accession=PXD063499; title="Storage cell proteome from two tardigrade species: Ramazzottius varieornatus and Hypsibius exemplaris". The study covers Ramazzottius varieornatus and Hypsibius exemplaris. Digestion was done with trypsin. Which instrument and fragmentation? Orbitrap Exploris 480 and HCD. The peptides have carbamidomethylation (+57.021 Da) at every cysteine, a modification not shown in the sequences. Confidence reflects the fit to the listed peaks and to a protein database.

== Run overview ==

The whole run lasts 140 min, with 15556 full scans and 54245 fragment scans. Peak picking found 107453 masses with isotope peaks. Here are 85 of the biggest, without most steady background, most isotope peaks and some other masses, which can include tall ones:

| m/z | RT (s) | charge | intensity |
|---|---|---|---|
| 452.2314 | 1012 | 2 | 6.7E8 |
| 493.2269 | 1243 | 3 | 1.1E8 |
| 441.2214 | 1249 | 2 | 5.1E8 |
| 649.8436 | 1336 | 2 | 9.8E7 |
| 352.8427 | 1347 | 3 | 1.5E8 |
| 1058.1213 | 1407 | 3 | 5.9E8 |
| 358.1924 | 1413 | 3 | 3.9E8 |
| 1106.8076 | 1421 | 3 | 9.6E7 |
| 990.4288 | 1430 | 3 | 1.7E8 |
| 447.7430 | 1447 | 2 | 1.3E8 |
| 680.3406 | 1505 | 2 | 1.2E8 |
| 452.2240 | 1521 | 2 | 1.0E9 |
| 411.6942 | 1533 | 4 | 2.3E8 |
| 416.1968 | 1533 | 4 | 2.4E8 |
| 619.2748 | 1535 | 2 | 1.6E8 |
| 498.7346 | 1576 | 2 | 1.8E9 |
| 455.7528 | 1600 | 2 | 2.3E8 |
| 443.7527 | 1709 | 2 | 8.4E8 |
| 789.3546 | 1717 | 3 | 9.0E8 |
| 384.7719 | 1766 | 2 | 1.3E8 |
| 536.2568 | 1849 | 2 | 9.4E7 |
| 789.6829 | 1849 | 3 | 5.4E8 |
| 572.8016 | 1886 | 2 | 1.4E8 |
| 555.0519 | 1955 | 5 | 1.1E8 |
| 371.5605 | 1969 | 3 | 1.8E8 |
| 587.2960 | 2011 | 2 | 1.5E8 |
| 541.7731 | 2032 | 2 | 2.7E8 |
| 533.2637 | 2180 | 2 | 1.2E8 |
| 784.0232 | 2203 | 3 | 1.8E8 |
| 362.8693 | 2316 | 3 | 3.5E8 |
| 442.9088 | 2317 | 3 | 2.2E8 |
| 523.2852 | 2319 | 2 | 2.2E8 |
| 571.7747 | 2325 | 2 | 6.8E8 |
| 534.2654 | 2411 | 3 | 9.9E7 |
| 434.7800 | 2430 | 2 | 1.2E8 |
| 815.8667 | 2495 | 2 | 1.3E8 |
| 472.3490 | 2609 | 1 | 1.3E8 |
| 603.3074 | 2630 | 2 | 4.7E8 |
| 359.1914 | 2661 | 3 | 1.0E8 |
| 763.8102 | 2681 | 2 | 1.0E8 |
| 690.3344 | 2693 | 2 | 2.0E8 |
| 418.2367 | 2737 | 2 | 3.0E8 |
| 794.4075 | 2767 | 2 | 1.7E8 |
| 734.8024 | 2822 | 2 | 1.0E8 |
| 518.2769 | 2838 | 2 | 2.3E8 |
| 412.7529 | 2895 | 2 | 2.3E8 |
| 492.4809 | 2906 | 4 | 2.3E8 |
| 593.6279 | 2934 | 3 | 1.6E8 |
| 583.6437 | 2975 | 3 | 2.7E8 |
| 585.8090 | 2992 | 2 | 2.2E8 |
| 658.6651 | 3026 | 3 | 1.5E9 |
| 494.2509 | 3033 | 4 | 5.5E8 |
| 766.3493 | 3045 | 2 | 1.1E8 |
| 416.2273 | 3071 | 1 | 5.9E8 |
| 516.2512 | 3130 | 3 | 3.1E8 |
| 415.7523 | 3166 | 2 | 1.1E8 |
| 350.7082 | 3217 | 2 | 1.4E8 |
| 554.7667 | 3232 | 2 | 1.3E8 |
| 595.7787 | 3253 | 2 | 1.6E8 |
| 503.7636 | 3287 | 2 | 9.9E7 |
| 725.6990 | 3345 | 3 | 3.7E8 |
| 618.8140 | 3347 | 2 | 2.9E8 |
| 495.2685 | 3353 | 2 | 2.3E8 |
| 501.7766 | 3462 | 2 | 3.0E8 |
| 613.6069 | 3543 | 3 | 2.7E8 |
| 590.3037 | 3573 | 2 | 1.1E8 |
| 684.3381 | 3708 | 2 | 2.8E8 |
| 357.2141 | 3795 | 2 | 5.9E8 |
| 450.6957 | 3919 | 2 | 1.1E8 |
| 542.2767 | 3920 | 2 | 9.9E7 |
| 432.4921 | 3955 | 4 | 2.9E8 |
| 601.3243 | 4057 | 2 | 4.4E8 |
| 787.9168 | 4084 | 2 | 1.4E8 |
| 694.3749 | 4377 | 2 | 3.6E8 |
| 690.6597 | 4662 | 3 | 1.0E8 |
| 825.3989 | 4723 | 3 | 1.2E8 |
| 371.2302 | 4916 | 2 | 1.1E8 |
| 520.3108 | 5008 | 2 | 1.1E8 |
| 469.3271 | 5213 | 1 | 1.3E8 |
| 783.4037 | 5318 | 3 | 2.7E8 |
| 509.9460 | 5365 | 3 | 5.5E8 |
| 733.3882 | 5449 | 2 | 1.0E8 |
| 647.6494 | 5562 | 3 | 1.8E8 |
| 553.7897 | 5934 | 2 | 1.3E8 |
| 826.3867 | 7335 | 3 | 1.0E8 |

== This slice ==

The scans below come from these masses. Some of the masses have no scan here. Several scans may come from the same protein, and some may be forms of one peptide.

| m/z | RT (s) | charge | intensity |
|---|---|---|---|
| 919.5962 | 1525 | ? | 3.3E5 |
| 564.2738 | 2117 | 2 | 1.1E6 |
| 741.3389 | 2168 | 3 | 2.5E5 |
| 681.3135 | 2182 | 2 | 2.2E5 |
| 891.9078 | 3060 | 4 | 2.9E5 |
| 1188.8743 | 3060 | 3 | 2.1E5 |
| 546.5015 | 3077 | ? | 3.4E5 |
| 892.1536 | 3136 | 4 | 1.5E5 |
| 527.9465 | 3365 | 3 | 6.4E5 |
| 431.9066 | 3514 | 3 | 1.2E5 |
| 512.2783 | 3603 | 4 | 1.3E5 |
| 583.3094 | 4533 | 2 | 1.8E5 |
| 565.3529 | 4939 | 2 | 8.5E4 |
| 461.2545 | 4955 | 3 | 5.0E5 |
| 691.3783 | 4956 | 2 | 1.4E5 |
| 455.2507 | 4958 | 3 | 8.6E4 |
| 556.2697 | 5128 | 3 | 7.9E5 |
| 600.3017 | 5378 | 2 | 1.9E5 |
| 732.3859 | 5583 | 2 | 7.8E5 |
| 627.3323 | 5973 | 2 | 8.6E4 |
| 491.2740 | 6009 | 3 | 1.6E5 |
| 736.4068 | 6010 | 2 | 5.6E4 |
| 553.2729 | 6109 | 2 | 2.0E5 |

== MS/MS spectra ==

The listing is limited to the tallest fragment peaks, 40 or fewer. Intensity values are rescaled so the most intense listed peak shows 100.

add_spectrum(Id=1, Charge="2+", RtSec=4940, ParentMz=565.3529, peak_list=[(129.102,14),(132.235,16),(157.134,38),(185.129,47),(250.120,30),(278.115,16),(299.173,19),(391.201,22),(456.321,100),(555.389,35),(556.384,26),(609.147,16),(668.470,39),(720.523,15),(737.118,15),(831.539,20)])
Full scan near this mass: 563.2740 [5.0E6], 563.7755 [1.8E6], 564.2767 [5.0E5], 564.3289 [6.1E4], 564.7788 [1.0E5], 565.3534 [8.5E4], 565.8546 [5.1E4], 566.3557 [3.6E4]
Interpretation: IANYIVPVLK 99%
From: Torsin-1A-interacting protein 1/2 AAA+ activator domain-containing protein (RvY_06068, A0A1D1V6Y2)
Assignments: 129.102 = y1-18, 157.134 = a2, 185.129 = b2, 250.120 = internal-NY-28, 278.115 = internal-NY, 299.173 = b3, 391.201 = internal-NYI, 456.321 = y4, 555.389 = y5, 668.470 = y6, 831.539 = y7

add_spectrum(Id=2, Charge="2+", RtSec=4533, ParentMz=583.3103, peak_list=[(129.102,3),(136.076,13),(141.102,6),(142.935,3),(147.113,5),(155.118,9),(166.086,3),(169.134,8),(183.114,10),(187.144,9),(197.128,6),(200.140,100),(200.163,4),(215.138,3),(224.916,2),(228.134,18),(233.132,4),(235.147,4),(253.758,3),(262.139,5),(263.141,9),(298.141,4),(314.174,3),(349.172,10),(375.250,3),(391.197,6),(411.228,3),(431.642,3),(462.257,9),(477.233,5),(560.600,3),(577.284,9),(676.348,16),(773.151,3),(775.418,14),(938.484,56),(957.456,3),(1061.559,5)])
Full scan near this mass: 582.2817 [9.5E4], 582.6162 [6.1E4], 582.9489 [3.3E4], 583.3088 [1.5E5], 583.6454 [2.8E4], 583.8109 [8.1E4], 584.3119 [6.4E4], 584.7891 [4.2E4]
Interpretation: NIYVVDLSDK 99%
From: Torsin-1A-interacting protein 1/2 AAA+ activator domain-containing protein (RvY_06068, A0A1D1V6Y2)
Assignments: 129.102 = y1-18, 136.076 = immonium Y, 147.113 = y1, 200.140 = a2, 228.134 = b2, 262.139 = y2, 263.141 = internal-YV, 314.174 = internal-VVD, 349.172 = y3, 391.197 = b3, 462.257 = y4, 477.233 = internal-YVVD, 577.284 = y5, 676.348 = y6, 775.418 = y7, 938.484 = y8

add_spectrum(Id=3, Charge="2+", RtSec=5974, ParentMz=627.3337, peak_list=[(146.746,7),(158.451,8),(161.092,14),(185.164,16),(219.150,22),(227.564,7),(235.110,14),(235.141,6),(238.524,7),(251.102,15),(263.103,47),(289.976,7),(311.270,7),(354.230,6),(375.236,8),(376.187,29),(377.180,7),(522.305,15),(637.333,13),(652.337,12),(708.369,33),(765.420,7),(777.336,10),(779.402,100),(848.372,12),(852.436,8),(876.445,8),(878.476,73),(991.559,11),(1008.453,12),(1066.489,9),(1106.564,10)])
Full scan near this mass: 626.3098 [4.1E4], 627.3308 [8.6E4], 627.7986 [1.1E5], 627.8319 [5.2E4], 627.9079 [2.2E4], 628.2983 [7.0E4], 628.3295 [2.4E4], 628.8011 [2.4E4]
Interpretation: FDIVAADFTVR 90%
From: Solute-binding protein family 3/N-terminal domain-containing protein (RvY_06352-1, A0A1D1UY86)
Assignments: 235.110 = a2, 263.103 = b2, 375.236 = y3, 376.187 = b3, 522.305 = y4, 637.333 = y5, 708.369 = y6, 779.402 = y7, 878.476 = y8, 991.559 = y9

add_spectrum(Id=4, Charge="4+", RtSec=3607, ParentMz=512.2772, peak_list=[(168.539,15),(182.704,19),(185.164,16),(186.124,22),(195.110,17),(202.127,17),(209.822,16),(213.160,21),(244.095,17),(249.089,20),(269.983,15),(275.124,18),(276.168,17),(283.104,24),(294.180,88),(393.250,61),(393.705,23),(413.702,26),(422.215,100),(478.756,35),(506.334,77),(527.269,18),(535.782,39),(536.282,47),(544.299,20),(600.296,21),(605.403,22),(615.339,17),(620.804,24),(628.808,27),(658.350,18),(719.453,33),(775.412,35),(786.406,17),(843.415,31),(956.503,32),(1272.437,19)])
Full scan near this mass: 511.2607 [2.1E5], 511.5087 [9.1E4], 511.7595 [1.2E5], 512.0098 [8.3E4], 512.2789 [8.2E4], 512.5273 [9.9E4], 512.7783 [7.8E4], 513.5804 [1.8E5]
Interpretation: VHHGINQGLNEGANVIVFK 99%
From: Torsin-1A-interacting protein 1/2 AAA+ activator domain-containing protein (RvY_06068, A0A1D1V6Y2)
Assignments: 185.164 = internal-VI-28, 213.160 = internal-VI, 244.095 = internal-NE, 275.124 = internal-HH, 294.180 = y2, 393.250 = y3, 393.705 = b7(2+), 413.702 = b8-17(2+), 422.215 = b8(2+), 478.756 = b9(2+), 506.334 = y4, 527.269 = b10-17(2+), 535.782 = b10(2+), 536.282 = b10(2+) iso1, 544.299 = b5, 600.296 = b11(2+), 605.403 = y5, 628.808 = b12(2+), 658.350 = b6, 719.453 = y6, 786.406 = b7, 843.415 = b8, 956.503 = b9

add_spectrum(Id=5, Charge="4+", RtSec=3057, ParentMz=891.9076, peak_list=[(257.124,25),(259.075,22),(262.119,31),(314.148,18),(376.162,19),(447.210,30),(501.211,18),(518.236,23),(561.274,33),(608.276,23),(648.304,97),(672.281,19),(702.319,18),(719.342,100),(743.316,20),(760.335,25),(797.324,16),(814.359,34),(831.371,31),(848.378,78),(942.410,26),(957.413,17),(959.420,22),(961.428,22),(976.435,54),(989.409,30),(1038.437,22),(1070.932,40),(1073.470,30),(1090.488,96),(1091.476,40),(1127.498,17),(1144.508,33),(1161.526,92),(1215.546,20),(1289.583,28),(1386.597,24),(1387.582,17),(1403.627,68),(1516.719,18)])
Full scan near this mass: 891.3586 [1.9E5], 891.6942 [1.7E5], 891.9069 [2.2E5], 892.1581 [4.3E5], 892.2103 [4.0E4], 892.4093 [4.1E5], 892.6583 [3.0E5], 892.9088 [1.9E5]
Interpretation: FNNAAGNAAGAGQAQSGGVGSSSSINQANQEASNGNTR 99%
From: Uncharacterized protein (RvY_03855-1, A0A1D1UPJ0)
Assignments: 257.124 = internal-NAA, 262.119 = b2, 314.148 = internal-NQA, 376.162 = b3, 501.211 = b5-17, 518.236 = b5, 561.274 = y5, 648.304 = y6, 672.281 = b7-17, 702.319 = y13(2+), 719.342 = y7, 743.316 = b8-17, 760.335 = b8, 814.359 = b9-17, 831.371 = b9, 848.378 = y8, 942.410 = b11-17, 959.420 = b11, 961.428 = y19(2+), 976.435 = y9, 1073.470 = y10-17, 1090.488 = y10, 1127.498 = b13-17, 1144.508 = b13, 1161.526 = y11, 1215.546 = b14, 1289.583 = y12, 1386.597 = y13-17, 1403.627 = y13, 1516.719 = y14

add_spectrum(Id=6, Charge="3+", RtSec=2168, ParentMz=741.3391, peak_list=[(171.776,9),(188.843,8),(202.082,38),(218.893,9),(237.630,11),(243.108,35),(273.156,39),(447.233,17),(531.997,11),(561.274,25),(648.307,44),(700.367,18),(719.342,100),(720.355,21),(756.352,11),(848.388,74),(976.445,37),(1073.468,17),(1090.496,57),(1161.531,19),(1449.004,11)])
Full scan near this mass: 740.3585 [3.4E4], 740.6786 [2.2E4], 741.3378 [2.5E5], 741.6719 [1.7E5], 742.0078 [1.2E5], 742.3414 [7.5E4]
Relative to scan 5, this peptide measures about 1342.61 Da lighter. Recurring here: that scan's y5, y6, y7, y8, y9, y10 and y11.
Interpretation: SGGVGSSSSINQANQEASNGNTR 90%
From: Uncharacterized protein (RvY_03855-1, A0A1D1UPJ0)
Assignments: 202.082 = b3, 243.108 = internal-NQ, 447.233 = y4, 561.274 = y5, 648.307 = y6, 719.342 = y7, 848.388 = y8, 976.445 = y9, 1073.468 = y10-17, 1090.496 = y10, 1161.531 = y11

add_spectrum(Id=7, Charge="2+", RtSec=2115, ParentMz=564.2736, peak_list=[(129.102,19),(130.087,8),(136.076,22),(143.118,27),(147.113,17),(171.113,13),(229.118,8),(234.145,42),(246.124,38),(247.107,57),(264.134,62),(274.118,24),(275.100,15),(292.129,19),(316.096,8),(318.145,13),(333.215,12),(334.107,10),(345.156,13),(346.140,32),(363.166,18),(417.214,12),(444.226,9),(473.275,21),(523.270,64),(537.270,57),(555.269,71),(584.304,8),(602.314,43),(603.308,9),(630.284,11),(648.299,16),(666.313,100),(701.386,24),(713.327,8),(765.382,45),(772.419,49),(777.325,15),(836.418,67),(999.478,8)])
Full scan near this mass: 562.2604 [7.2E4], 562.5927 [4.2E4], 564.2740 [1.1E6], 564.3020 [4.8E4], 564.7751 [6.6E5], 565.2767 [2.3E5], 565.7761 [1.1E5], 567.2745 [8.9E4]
Interpretation: QYAVEGM(+15.99)VSK 99%
From: Solute-binding protein family 3/N-terminal domain-containing protein (RvY_06352-1, A0A1D1UY86)
Assignments: 129.102 = y1-18, 130.087 = y1-17, 136.076 = immonium Y, 143.118 = internal-AV-28, 147.113 = y1, 171.113 = internal-AV, 229.118 = internal-VE, 234.145 = y2, 264.134 = a2, 274.118 = b2-18, 275.100 = b2-17, 292.129 = b2, 316.096 = internal-EGM(+15.99)-18, 333.215 = y3, 334.107 = internal-EGM(+15.99), 345.156 = b3-18, 346.140 = b3-17, 363.166 = b3, 444.226 = b4-18, 473.275 = y5-64, 537.270 = y5, 555.269 = precursor-18(2+), 602.314 = y6-64, 630.284 = b6-18, 648.299 = b6, 666.313 = y6, 701.386 = y7-64, 765.382 = y7, 772.419 = y8-64, 777.325 = b7-18, 836.418 = y8, 999.478 = y9

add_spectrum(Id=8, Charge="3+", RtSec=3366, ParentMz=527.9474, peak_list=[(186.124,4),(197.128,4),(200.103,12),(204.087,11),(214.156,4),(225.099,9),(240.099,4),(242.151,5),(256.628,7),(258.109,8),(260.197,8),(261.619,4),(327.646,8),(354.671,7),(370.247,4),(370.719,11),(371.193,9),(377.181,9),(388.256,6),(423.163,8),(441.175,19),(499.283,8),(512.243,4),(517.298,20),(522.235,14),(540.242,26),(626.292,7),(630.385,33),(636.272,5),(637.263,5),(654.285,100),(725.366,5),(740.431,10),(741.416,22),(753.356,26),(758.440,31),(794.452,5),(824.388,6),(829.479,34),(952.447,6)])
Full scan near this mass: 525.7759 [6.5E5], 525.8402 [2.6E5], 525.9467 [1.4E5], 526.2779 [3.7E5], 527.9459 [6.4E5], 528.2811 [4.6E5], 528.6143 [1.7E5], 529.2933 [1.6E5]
Interpretation: HSESVNVAQIEQIK 99%
From: CUB domain-containing protein (RvY_07594-1, A0A1D1V2R6)
Assignments: 200.103 = internal-AQ, 214.156 = internal-QI-28, 225.099 = b2, 240.099 = internal-EQ-18, 242.151 = internal-QI, 258.109 = internal-EQ, 260.197 = y2, 261.619 = b5-18(2+), 327.646 = b6(2+), 370.247 = y3-18, 370.719 = y6-18(2+), 371.193 = internal-QIE, 377.181 = b7(2+), 388.256 = y3, 423.163 = b4-18, 441.175 = b4, 499.283 = y4-18, 517.298 = y4, 522.235 = b5-18, 540.242 = b5, 626.292 = a6, 630.385 = y5, 636.272 = b6-18, 637.263 = b6-17, 654.285 = b6, 740.431 = y6-18, 741.416 = y6-17, 753.356 = b7, 758.440 = y6, 824.388 = b8, 829.479 = y7, 952.447 = b9

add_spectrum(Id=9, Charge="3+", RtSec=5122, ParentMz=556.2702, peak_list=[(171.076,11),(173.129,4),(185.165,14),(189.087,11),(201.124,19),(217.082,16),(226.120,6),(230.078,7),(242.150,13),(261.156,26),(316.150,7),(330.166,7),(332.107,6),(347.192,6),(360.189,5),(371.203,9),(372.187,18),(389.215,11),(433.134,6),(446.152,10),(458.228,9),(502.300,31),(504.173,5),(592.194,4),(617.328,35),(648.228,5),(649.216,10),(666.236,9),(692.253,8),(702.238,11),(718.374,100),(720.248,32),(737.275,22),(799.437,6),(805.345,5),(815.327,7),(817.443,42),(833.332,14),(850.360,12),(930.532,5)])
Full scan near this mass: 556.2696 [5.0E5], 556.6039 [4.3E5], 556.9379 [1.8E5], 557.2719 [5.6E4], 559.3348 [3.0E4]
Interpretation: TDDNYGALVTDLQNK 99%
From: Solute-binding protein family 3/N-terminal domain-containing protein (RvY_06352-1, A0A1D1UY86)
Assignments: 173.129 = internal-VT-28, 189.087 = a2, 201.124 = internal-VT, 217.082 = b2, 230.078 = internal-DN, 242.150 = internal-LQ, 261.156 = y2, 316.150 = internal-VTD, 330.166 = internal-TDL, 332.107 = b3, 371.203 = y3-18, 372.187 = y3-17, 389.215 = y3, 446.152 = b4, 458.228 = internal-TDLQ, 502.300 = y4, 592.194 = b5-17, 617.328 = y5, 648.228 = b6-18, 649.216 = b6-17, 666.236 = b6, 718.374 = y6, 720.248 = b7-17, 737.275 = b7, 799.437 = y7-18, 817.443 = y7, 833.332 = b8-17, 850.360 = b8, 930.532 = y8

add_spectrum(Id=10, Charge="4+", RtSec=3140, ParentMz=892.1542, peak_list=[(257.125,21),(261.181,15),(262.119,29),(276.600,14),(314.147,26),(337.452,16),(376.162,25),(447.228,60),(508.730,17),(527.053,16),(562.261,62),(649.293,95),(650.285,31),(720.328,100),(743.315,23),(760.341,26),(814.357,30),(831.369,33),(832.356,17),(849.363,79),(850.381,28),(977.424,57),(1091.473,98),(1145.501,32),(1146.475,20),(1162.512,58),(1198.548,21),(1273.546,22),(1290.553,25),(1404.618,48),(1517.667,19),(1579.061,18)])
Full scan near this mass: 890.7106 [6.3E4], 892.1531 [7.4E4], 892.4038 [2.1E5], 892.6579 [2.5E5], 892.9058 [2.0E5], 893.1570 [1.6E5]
Relative to scan 5, the neutral mass is about 0.99 Da heavier. Shared peaks include that scan's b2, b3, b8 and b9. Shifted by that mass: scan 5's y5 to 562.261, y6 to 649.293, y7 to 720.328, y8 to 849.363, y9 to 977.424.
Interpretation: FNNAAGNAAGAGQAQSGGVGSSSSINQANQEASN(+0.98)GNTR 90%
From: Uncharacterized protein (RvY_03855-1, A0A1D1UPJ0)
Assignments: 257.125 = internal-NAA, 262.119 = b2, 314.147 = internal-NQA, 376.162 = b3, 447.228 = y4, 562.261 = y5, 649.293 = y6, 720.328 = y7, 743.315 = b8-17, 760.341 = b8, 814.357 = b9-17, 831.369 = b9, 832.356 = y8-17, 849.363 = y8, 977.424 = y9, 1091.473 = y10, 1145.501 = y11-17, 1162.512 = y11, 1273.546 = y12-17, 1290.553 = y12, 1404.618 = y13, 1517.667 = y14

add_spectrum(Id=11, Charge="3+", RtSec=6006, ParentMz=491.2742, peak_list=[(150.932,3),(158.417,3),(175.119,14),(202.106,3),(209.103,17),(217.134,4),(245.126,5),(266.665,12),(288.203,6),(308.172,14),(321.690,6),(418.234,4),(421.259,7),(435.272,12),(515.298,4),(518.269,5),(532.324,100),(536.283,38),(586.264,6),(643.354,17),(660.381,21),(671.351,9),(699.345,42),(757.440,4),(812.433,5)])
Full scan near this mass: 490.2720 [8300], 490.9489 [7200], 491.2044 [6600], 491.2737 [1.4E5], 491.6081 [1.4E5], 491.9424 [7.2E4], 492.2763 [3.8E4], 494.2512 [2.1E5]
Interpretation: HAVIDYLQPFLR 99%
From: Solute-binding protein family 3/N-terminal domain-containing protein (RvY_06352-1, A0A1D1UY86)
Assignments: 175.119 = y1, 209.103 = b2, 217.134 = internal-PF-28, 245.126 = internal-PF, 266.665 = y4(2+), 288.203 = y2, 308.172 = b3, 421.259 = b4, 435.272 = y3, 515.298 = y4-17, 518.269 = b5-18, 532.324 = y4, 536.283 = b5, 643.354 = y5-17, 660.381 = y5, 671.351 = a6, 699.345 = b6, 812.433 = b7

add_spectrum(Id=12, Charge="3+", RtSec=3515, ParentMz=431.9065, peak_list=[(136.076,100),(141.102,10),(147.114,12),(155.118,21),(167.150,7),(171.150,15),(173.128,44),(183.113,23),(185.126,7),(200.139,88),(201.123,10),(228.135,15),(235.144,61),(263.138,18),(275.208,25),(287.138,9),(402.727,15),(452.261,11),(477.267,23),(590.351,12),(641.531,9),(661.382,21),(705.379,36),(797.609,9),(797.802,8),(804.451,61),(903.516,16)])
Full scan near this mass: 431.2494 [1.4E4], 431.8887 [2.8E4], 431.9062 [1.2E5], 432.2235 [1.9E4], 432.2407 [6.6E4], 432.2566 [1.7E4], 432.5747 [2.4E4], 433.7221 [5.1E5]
Against scan 2, this peptide measures about 128.09 Da heavier. Recurring here: scan 2's b2 and y1. Shifted by that mass: scan 2's y3 to 477.267 (y4 here), y4 to 590.351 (y5 here), y5 to 705.379 (y6 here), y6 to 804.451 (y7 here), y7 to 903.516 (y8 here).
Interpretation: NIYVVDLSDKK 99%
From: Torsin-1A-interacting protein 1/2 AAA+ activator domain-containing protein (RvY_06068, A0A1D1V6Y2)
Assignments: 136.076 = immonium Y, 147.114 = y1, 173.128 = internal-LS-28, 183.113 = internal-LS-18, 200.139 = a2, 201.123 = internal-LS, 228.135 = b2, 235.144 = internal-YV-28, 263.138 = internal-YV, 275.208 = y2, 402.727 = y7(2+), 452.261 = y8(2+), 477.267 = y4, 590.351 = y5, 705.379 = y6, 804.451 = y7, 903.516 = y8

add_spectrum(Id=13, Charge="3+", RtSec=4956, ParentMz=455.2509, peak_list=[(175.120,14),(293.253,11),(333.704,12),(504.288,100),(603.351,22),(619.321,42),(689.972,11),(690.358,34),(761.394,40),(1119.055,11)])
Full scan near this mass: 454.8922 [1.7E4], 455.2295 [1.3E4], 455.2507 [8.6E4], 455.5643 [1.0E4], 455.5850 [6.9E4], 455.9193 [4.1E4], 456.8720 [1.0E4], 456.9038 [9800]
Interpretation: KFDIVAADFT(-18.01)VR 35%
From: Solute-binding protein family 3/N-terminal domain-containing protein (RvY_06352-1, A0A1D1UY86), if the peptide is right
Assignments: 175.120 = y1, 504.288 = b4, 603.351 = b5, 619.321 = y5, 690.358 = y6, 761.394 = y7

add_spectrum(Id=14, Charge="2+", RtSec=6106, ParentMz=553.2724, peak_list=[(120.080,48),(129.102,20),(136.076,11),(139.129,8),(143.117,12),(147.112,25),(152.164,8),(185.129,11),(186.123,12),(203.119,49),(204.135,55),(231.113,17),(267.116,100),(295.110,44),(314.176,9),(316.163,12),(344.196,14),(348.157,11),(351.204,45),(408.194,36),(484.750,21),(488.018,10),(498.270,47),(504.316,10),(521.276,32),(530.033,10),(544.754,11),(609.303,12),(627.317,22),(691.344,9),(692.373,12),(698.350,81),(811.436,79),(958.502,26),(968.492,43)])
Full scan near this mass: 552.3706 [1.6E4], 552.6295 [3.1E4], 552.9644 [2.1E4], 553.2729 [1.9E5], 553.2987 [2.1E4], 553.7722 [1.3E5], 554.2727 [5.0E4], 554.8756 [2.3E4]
Interpretation: M(+15.99)FLAEFFGK 99%
From: legumain (RvY_11755-1, A0A1D1VJJ8)
Assignments: 120.080 = immonium F, 129.102 = y1-18, 147.112 = y1, 185.129 = internal-LA, 186.123 = y2-18, 204.135 = y2, 231.113 = b2-64, 267.116 = a2, 295.110 = b2, 344.196 = b3-64, 348.157 = internal-AEF, 351.204 = y3, 408.194 = b3, 498.270 = y4, 521.276 = precursor-64(2+), 544.754 = precursor-17(2+), 609.303 = y5-18, 627.317 = y5, 691.344 = b6-64, 698.350 = y6, 811.436 = y7, 958.502 = y8

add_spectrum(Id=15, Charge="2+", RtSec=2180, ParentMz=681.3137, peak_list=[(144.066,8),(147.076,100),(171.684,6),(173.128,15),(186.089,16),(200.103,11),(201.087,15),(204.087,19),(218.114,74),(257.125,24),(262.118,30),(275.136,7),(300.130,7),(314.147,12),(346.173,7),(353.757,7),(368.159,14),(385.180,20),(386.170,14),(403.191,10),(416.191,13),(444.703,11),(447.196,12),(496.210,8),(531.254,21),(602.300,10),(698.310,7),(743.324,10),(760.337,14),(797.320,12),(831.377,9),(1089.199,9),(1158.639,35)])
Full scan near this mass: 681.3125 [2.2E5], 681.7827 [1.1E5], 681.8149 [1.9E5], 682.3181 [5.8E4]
Compared with scan 5, the neutral mass is about 2202.99 Da lighter. The peaks in common include scan 5's b2, b8 and b9.
Interpretation: FNNAAGNAAGAGQAQ 99%
From: Uncharacterized protein (RvY_03855-1, A0A1D1UPJ0)
Assignments: 147.076 = y1, 186.089 = internal-NA, 200.103 = y2-18, 201.087 = y2-17, 218.114 = y2, 257.125 = internal-NAA, 262.118 = b2, 300.130 = internal-NNA, 314.147 = internal-NAAG, 346.173 = y3, 386.170 = y4-17, 403.191 = y4, 447.196 = b4, 531.254 = y6, 602.300 = y7, 743.324 = b8-17, 760.337 = b8, 831.377 = b9

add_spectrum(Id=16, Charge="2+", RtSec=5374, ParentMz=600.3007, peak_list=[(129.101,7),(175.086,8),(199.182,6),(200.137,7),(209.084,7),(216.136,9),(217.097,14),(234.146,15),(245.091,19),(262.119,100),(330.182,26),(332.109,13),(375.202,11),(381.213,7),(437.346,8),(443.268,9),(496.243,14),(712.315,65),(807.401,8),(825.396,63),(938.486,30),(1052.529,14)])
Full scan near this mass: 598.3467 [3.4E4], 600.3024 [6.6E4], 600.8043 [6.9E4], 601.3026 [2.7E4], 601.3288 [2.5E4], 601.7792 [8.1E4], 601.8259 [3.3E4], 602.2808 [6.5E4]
Interpretation: FNILSEDFSK 99%
From: Torsin-1A-interacting protein 1/2 AAA+ activator domain-containing protein (RvY_06068, A0A1D1V6Y2)
Assignments: 129.101 = y1-18, 216.136 = y2-18, 234.146 = y2, 245.091 = b2-17, 262.119 = b2, 332.109 = internal-SED, 375.202 = b3, 381.213 = y3, 496.243 = y4, 712.315 = y6, 807.401 = y7-18, 825.396 = y7, 938.486 = y8, 1052.529 = y9

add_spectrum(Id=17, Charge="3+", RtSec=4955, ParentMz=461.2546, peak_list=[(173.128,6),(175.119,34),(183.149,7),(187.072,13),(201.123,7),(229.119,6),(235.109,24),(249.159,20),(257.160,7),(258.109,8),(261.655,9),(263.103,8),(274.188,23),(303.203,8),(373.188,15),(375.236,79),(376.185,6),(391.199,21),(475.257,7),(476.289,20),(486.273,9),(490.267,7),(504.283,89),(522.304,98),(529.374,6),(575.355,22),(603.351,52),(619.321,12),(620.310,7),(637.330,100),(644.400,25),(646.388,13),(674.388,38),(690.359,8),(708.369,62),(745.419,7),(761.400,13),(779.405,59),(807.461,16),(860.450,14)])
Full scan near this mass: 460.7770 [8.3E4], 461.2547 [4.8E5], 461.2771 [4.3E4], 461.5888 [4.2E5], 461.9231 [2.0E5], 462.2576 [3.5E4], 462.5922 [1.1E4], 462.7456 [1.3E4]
Compared with scan 3, this peptide measures about 128.09 Da heavier. Shared peaks include that scan's y3, y4, y5, y6 and y7. Shifted by that mass: that scan's b2 to 391.199 (b3 here), b3 to 504.283 (b4 here).
Interpretation: KFDIVAADFTVR 99%
From: Solute-binding protein family 3/N-terminal domain-containing protein (RvY_06352-1, A0A1D1UY86)
Assignments: 173.128 = internal-TV-28, 175.119 = y1, 187.072 = internal-AD, 201.123 = internal-TV, 229.119 = internal-DI, 235.109 = internal-FD-28, 257.160 = y2-17, 258.109 = internal-AAD, 261.655 = y4(2+), 263.103 = internal-FD, 274.188 = y2, 373.188 = b3-18, 375.236 = y3, 376.185 = internal-FDI, 391.199 = b3, 475.257 = internal-FDIV, 476.289 = a4, 486.273 = b4-18, 504.283 = b4, 522.304 = y4, 575.355 = a5, 603.351 = b5, 619.321 = y5-18, 620.310 = y5-17, 637.330 = y5, 674.388 = b6, 690.359 = y6-18, 708.369 = y6, 745.419 = b7, 761.400 = y7-18, 779.405 = y7, 860.450 = b8

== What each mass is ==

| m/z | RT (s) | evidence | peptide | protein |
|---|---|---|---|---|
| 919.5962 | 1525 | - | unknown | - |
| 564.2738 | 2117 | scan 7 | QYAVEGM(+15.99)VSK | Solute-binding protein family 3/N-terminal domain-containing protein (A0A1D1UY86) |
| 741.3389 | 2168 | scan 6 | SGGVGSSSSINQANQEASNGNTR | Uncharacterized protein (A0A1D1UPJ0) |
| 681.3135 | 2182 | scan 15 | FNNAAGNAAGAGQAQ | Uncharacterized protein (A0A1D1UPJ0) |
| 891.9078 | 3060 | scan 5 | FNNAAGNAAGAGQAQSGGVGSSSSINQANQEASNGNTR | Uncharacterized protein (A0A1D1UPJ0) |
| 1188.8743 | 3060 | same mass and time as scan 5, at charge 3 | FNNAAGNAAGAGQAQSGGVGSSSSINQANQEASNGNTR | Uncharacterized protein (A0A1D1UPJ0) |
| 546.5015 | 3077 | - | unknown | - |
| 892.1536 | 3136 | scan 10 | FNNAAGNAAGAGQAQSGGVGSSSSINQANQEASN(+0.98)GNTR | Uncharacterized protein (A0A1D1UPJ0) |
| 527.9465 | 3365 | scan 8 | HSESVNVAQIEQIK | CUB domain-containing protein (A0A1D1V2R6) |
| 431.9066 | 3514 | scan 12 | NIYVVDLSDKK | Torsin-1A-interacting protein 1/2 AAA+ activator domain-containing protein (A0A1D1V6Y2) |
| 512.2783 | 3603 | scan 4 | VHHGINQGLNEGANVIVFK | Torsin-1A-interacting protein 1/2 AAA+ activator domain-containing protein (A0A1D1V6Y2) |
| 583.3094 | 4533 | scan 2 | NIYVVDLSDK | Torsin-1A-interacting protein 1/2 AAA+ activator domain-containing protein (A0A1D1V6Y2) |
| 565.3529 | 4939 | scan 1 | IANYIVPVLK | Torsin-1A-interacting protein 1/2 AAA+ activator domain-containing protein (A0A1D1V6Y2) |
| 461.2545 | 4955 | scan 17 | KFDIVAADFTVR | Solute-binding protein family 3/N-terminal domain-containing protein (A0A1D1UY86) |
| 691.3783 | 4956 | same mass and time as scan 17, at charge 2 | KFDIVAADFTVR | Solute-binding protein family 3/N-terminal domain-containing protein (A0A1D1UY86) |
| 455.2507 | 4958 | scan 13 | KFDIVAADFT(-18.01)VR (only a guess) | Solute-binding protein family 3/N-terminal domain-containing protein (A0A1D1UY86), if the peptide is right |
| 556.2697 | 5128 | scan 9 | TDDNYGALVTDLQNK | Solute-binding protein family 3/N-terminal domain-containing protein (A0A1D1UY86) |
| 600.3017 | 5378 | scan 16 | FNILSEDFSK | Torsin-1A-interacting protein 1/2 AAA+ activator domain-containing protein (A0A1D1V6Y2) |
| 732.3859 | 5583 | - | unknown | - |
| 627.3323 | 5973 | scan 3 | FDIVAADFTVR | Solute-binding protein family 3/N-terminal domain-containing protein (A0A1D1UY86) |
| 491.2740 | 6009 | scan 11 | HAVIDYLQPFLR | Solute-binding protein family 3/N-terminal domain-containing protein (A0A1D1UY86) |
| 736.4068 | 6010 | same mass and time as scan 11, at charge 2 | HAVIDYLQPFLR | Solute-binding protein family 3/N-terminal domain-containing protein (A0A1D1UY86) |
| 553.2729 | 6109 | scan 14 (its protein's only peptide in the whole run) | M(+15.99)FLAEFFGK | legumain (A0A1D1VJJ8) (rests on one peptide) |

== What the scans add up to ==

- Scans 1, 2, 4, 12 and 16: 5 peptides of Torsin-1A-interacting protein 1/2 AAA+ activator domain-containing protein (RvY_06068, A0A1D1V6Y2). These scans cover residues 194-203, 274-284, 299-317 and 414-423 of its 434 residues.
- Scans 3, 7, 9, 11 and 17: 5 peptides of Solute-binding protein family 3/N-terminal domain-containing protein (RvY_06352-1, A0A1D1UY86). These scans cover residues 53-62, 101-127 and 131-142 of its 292 residues. Scan 13 may belong here too.
- Scans 5, 6, 10 and 15: 3 peptides of Uncharacterized protein (RvY_03855-1, A0A1D1UPJ0). These scans cover residues 57-94 of its 226 residues.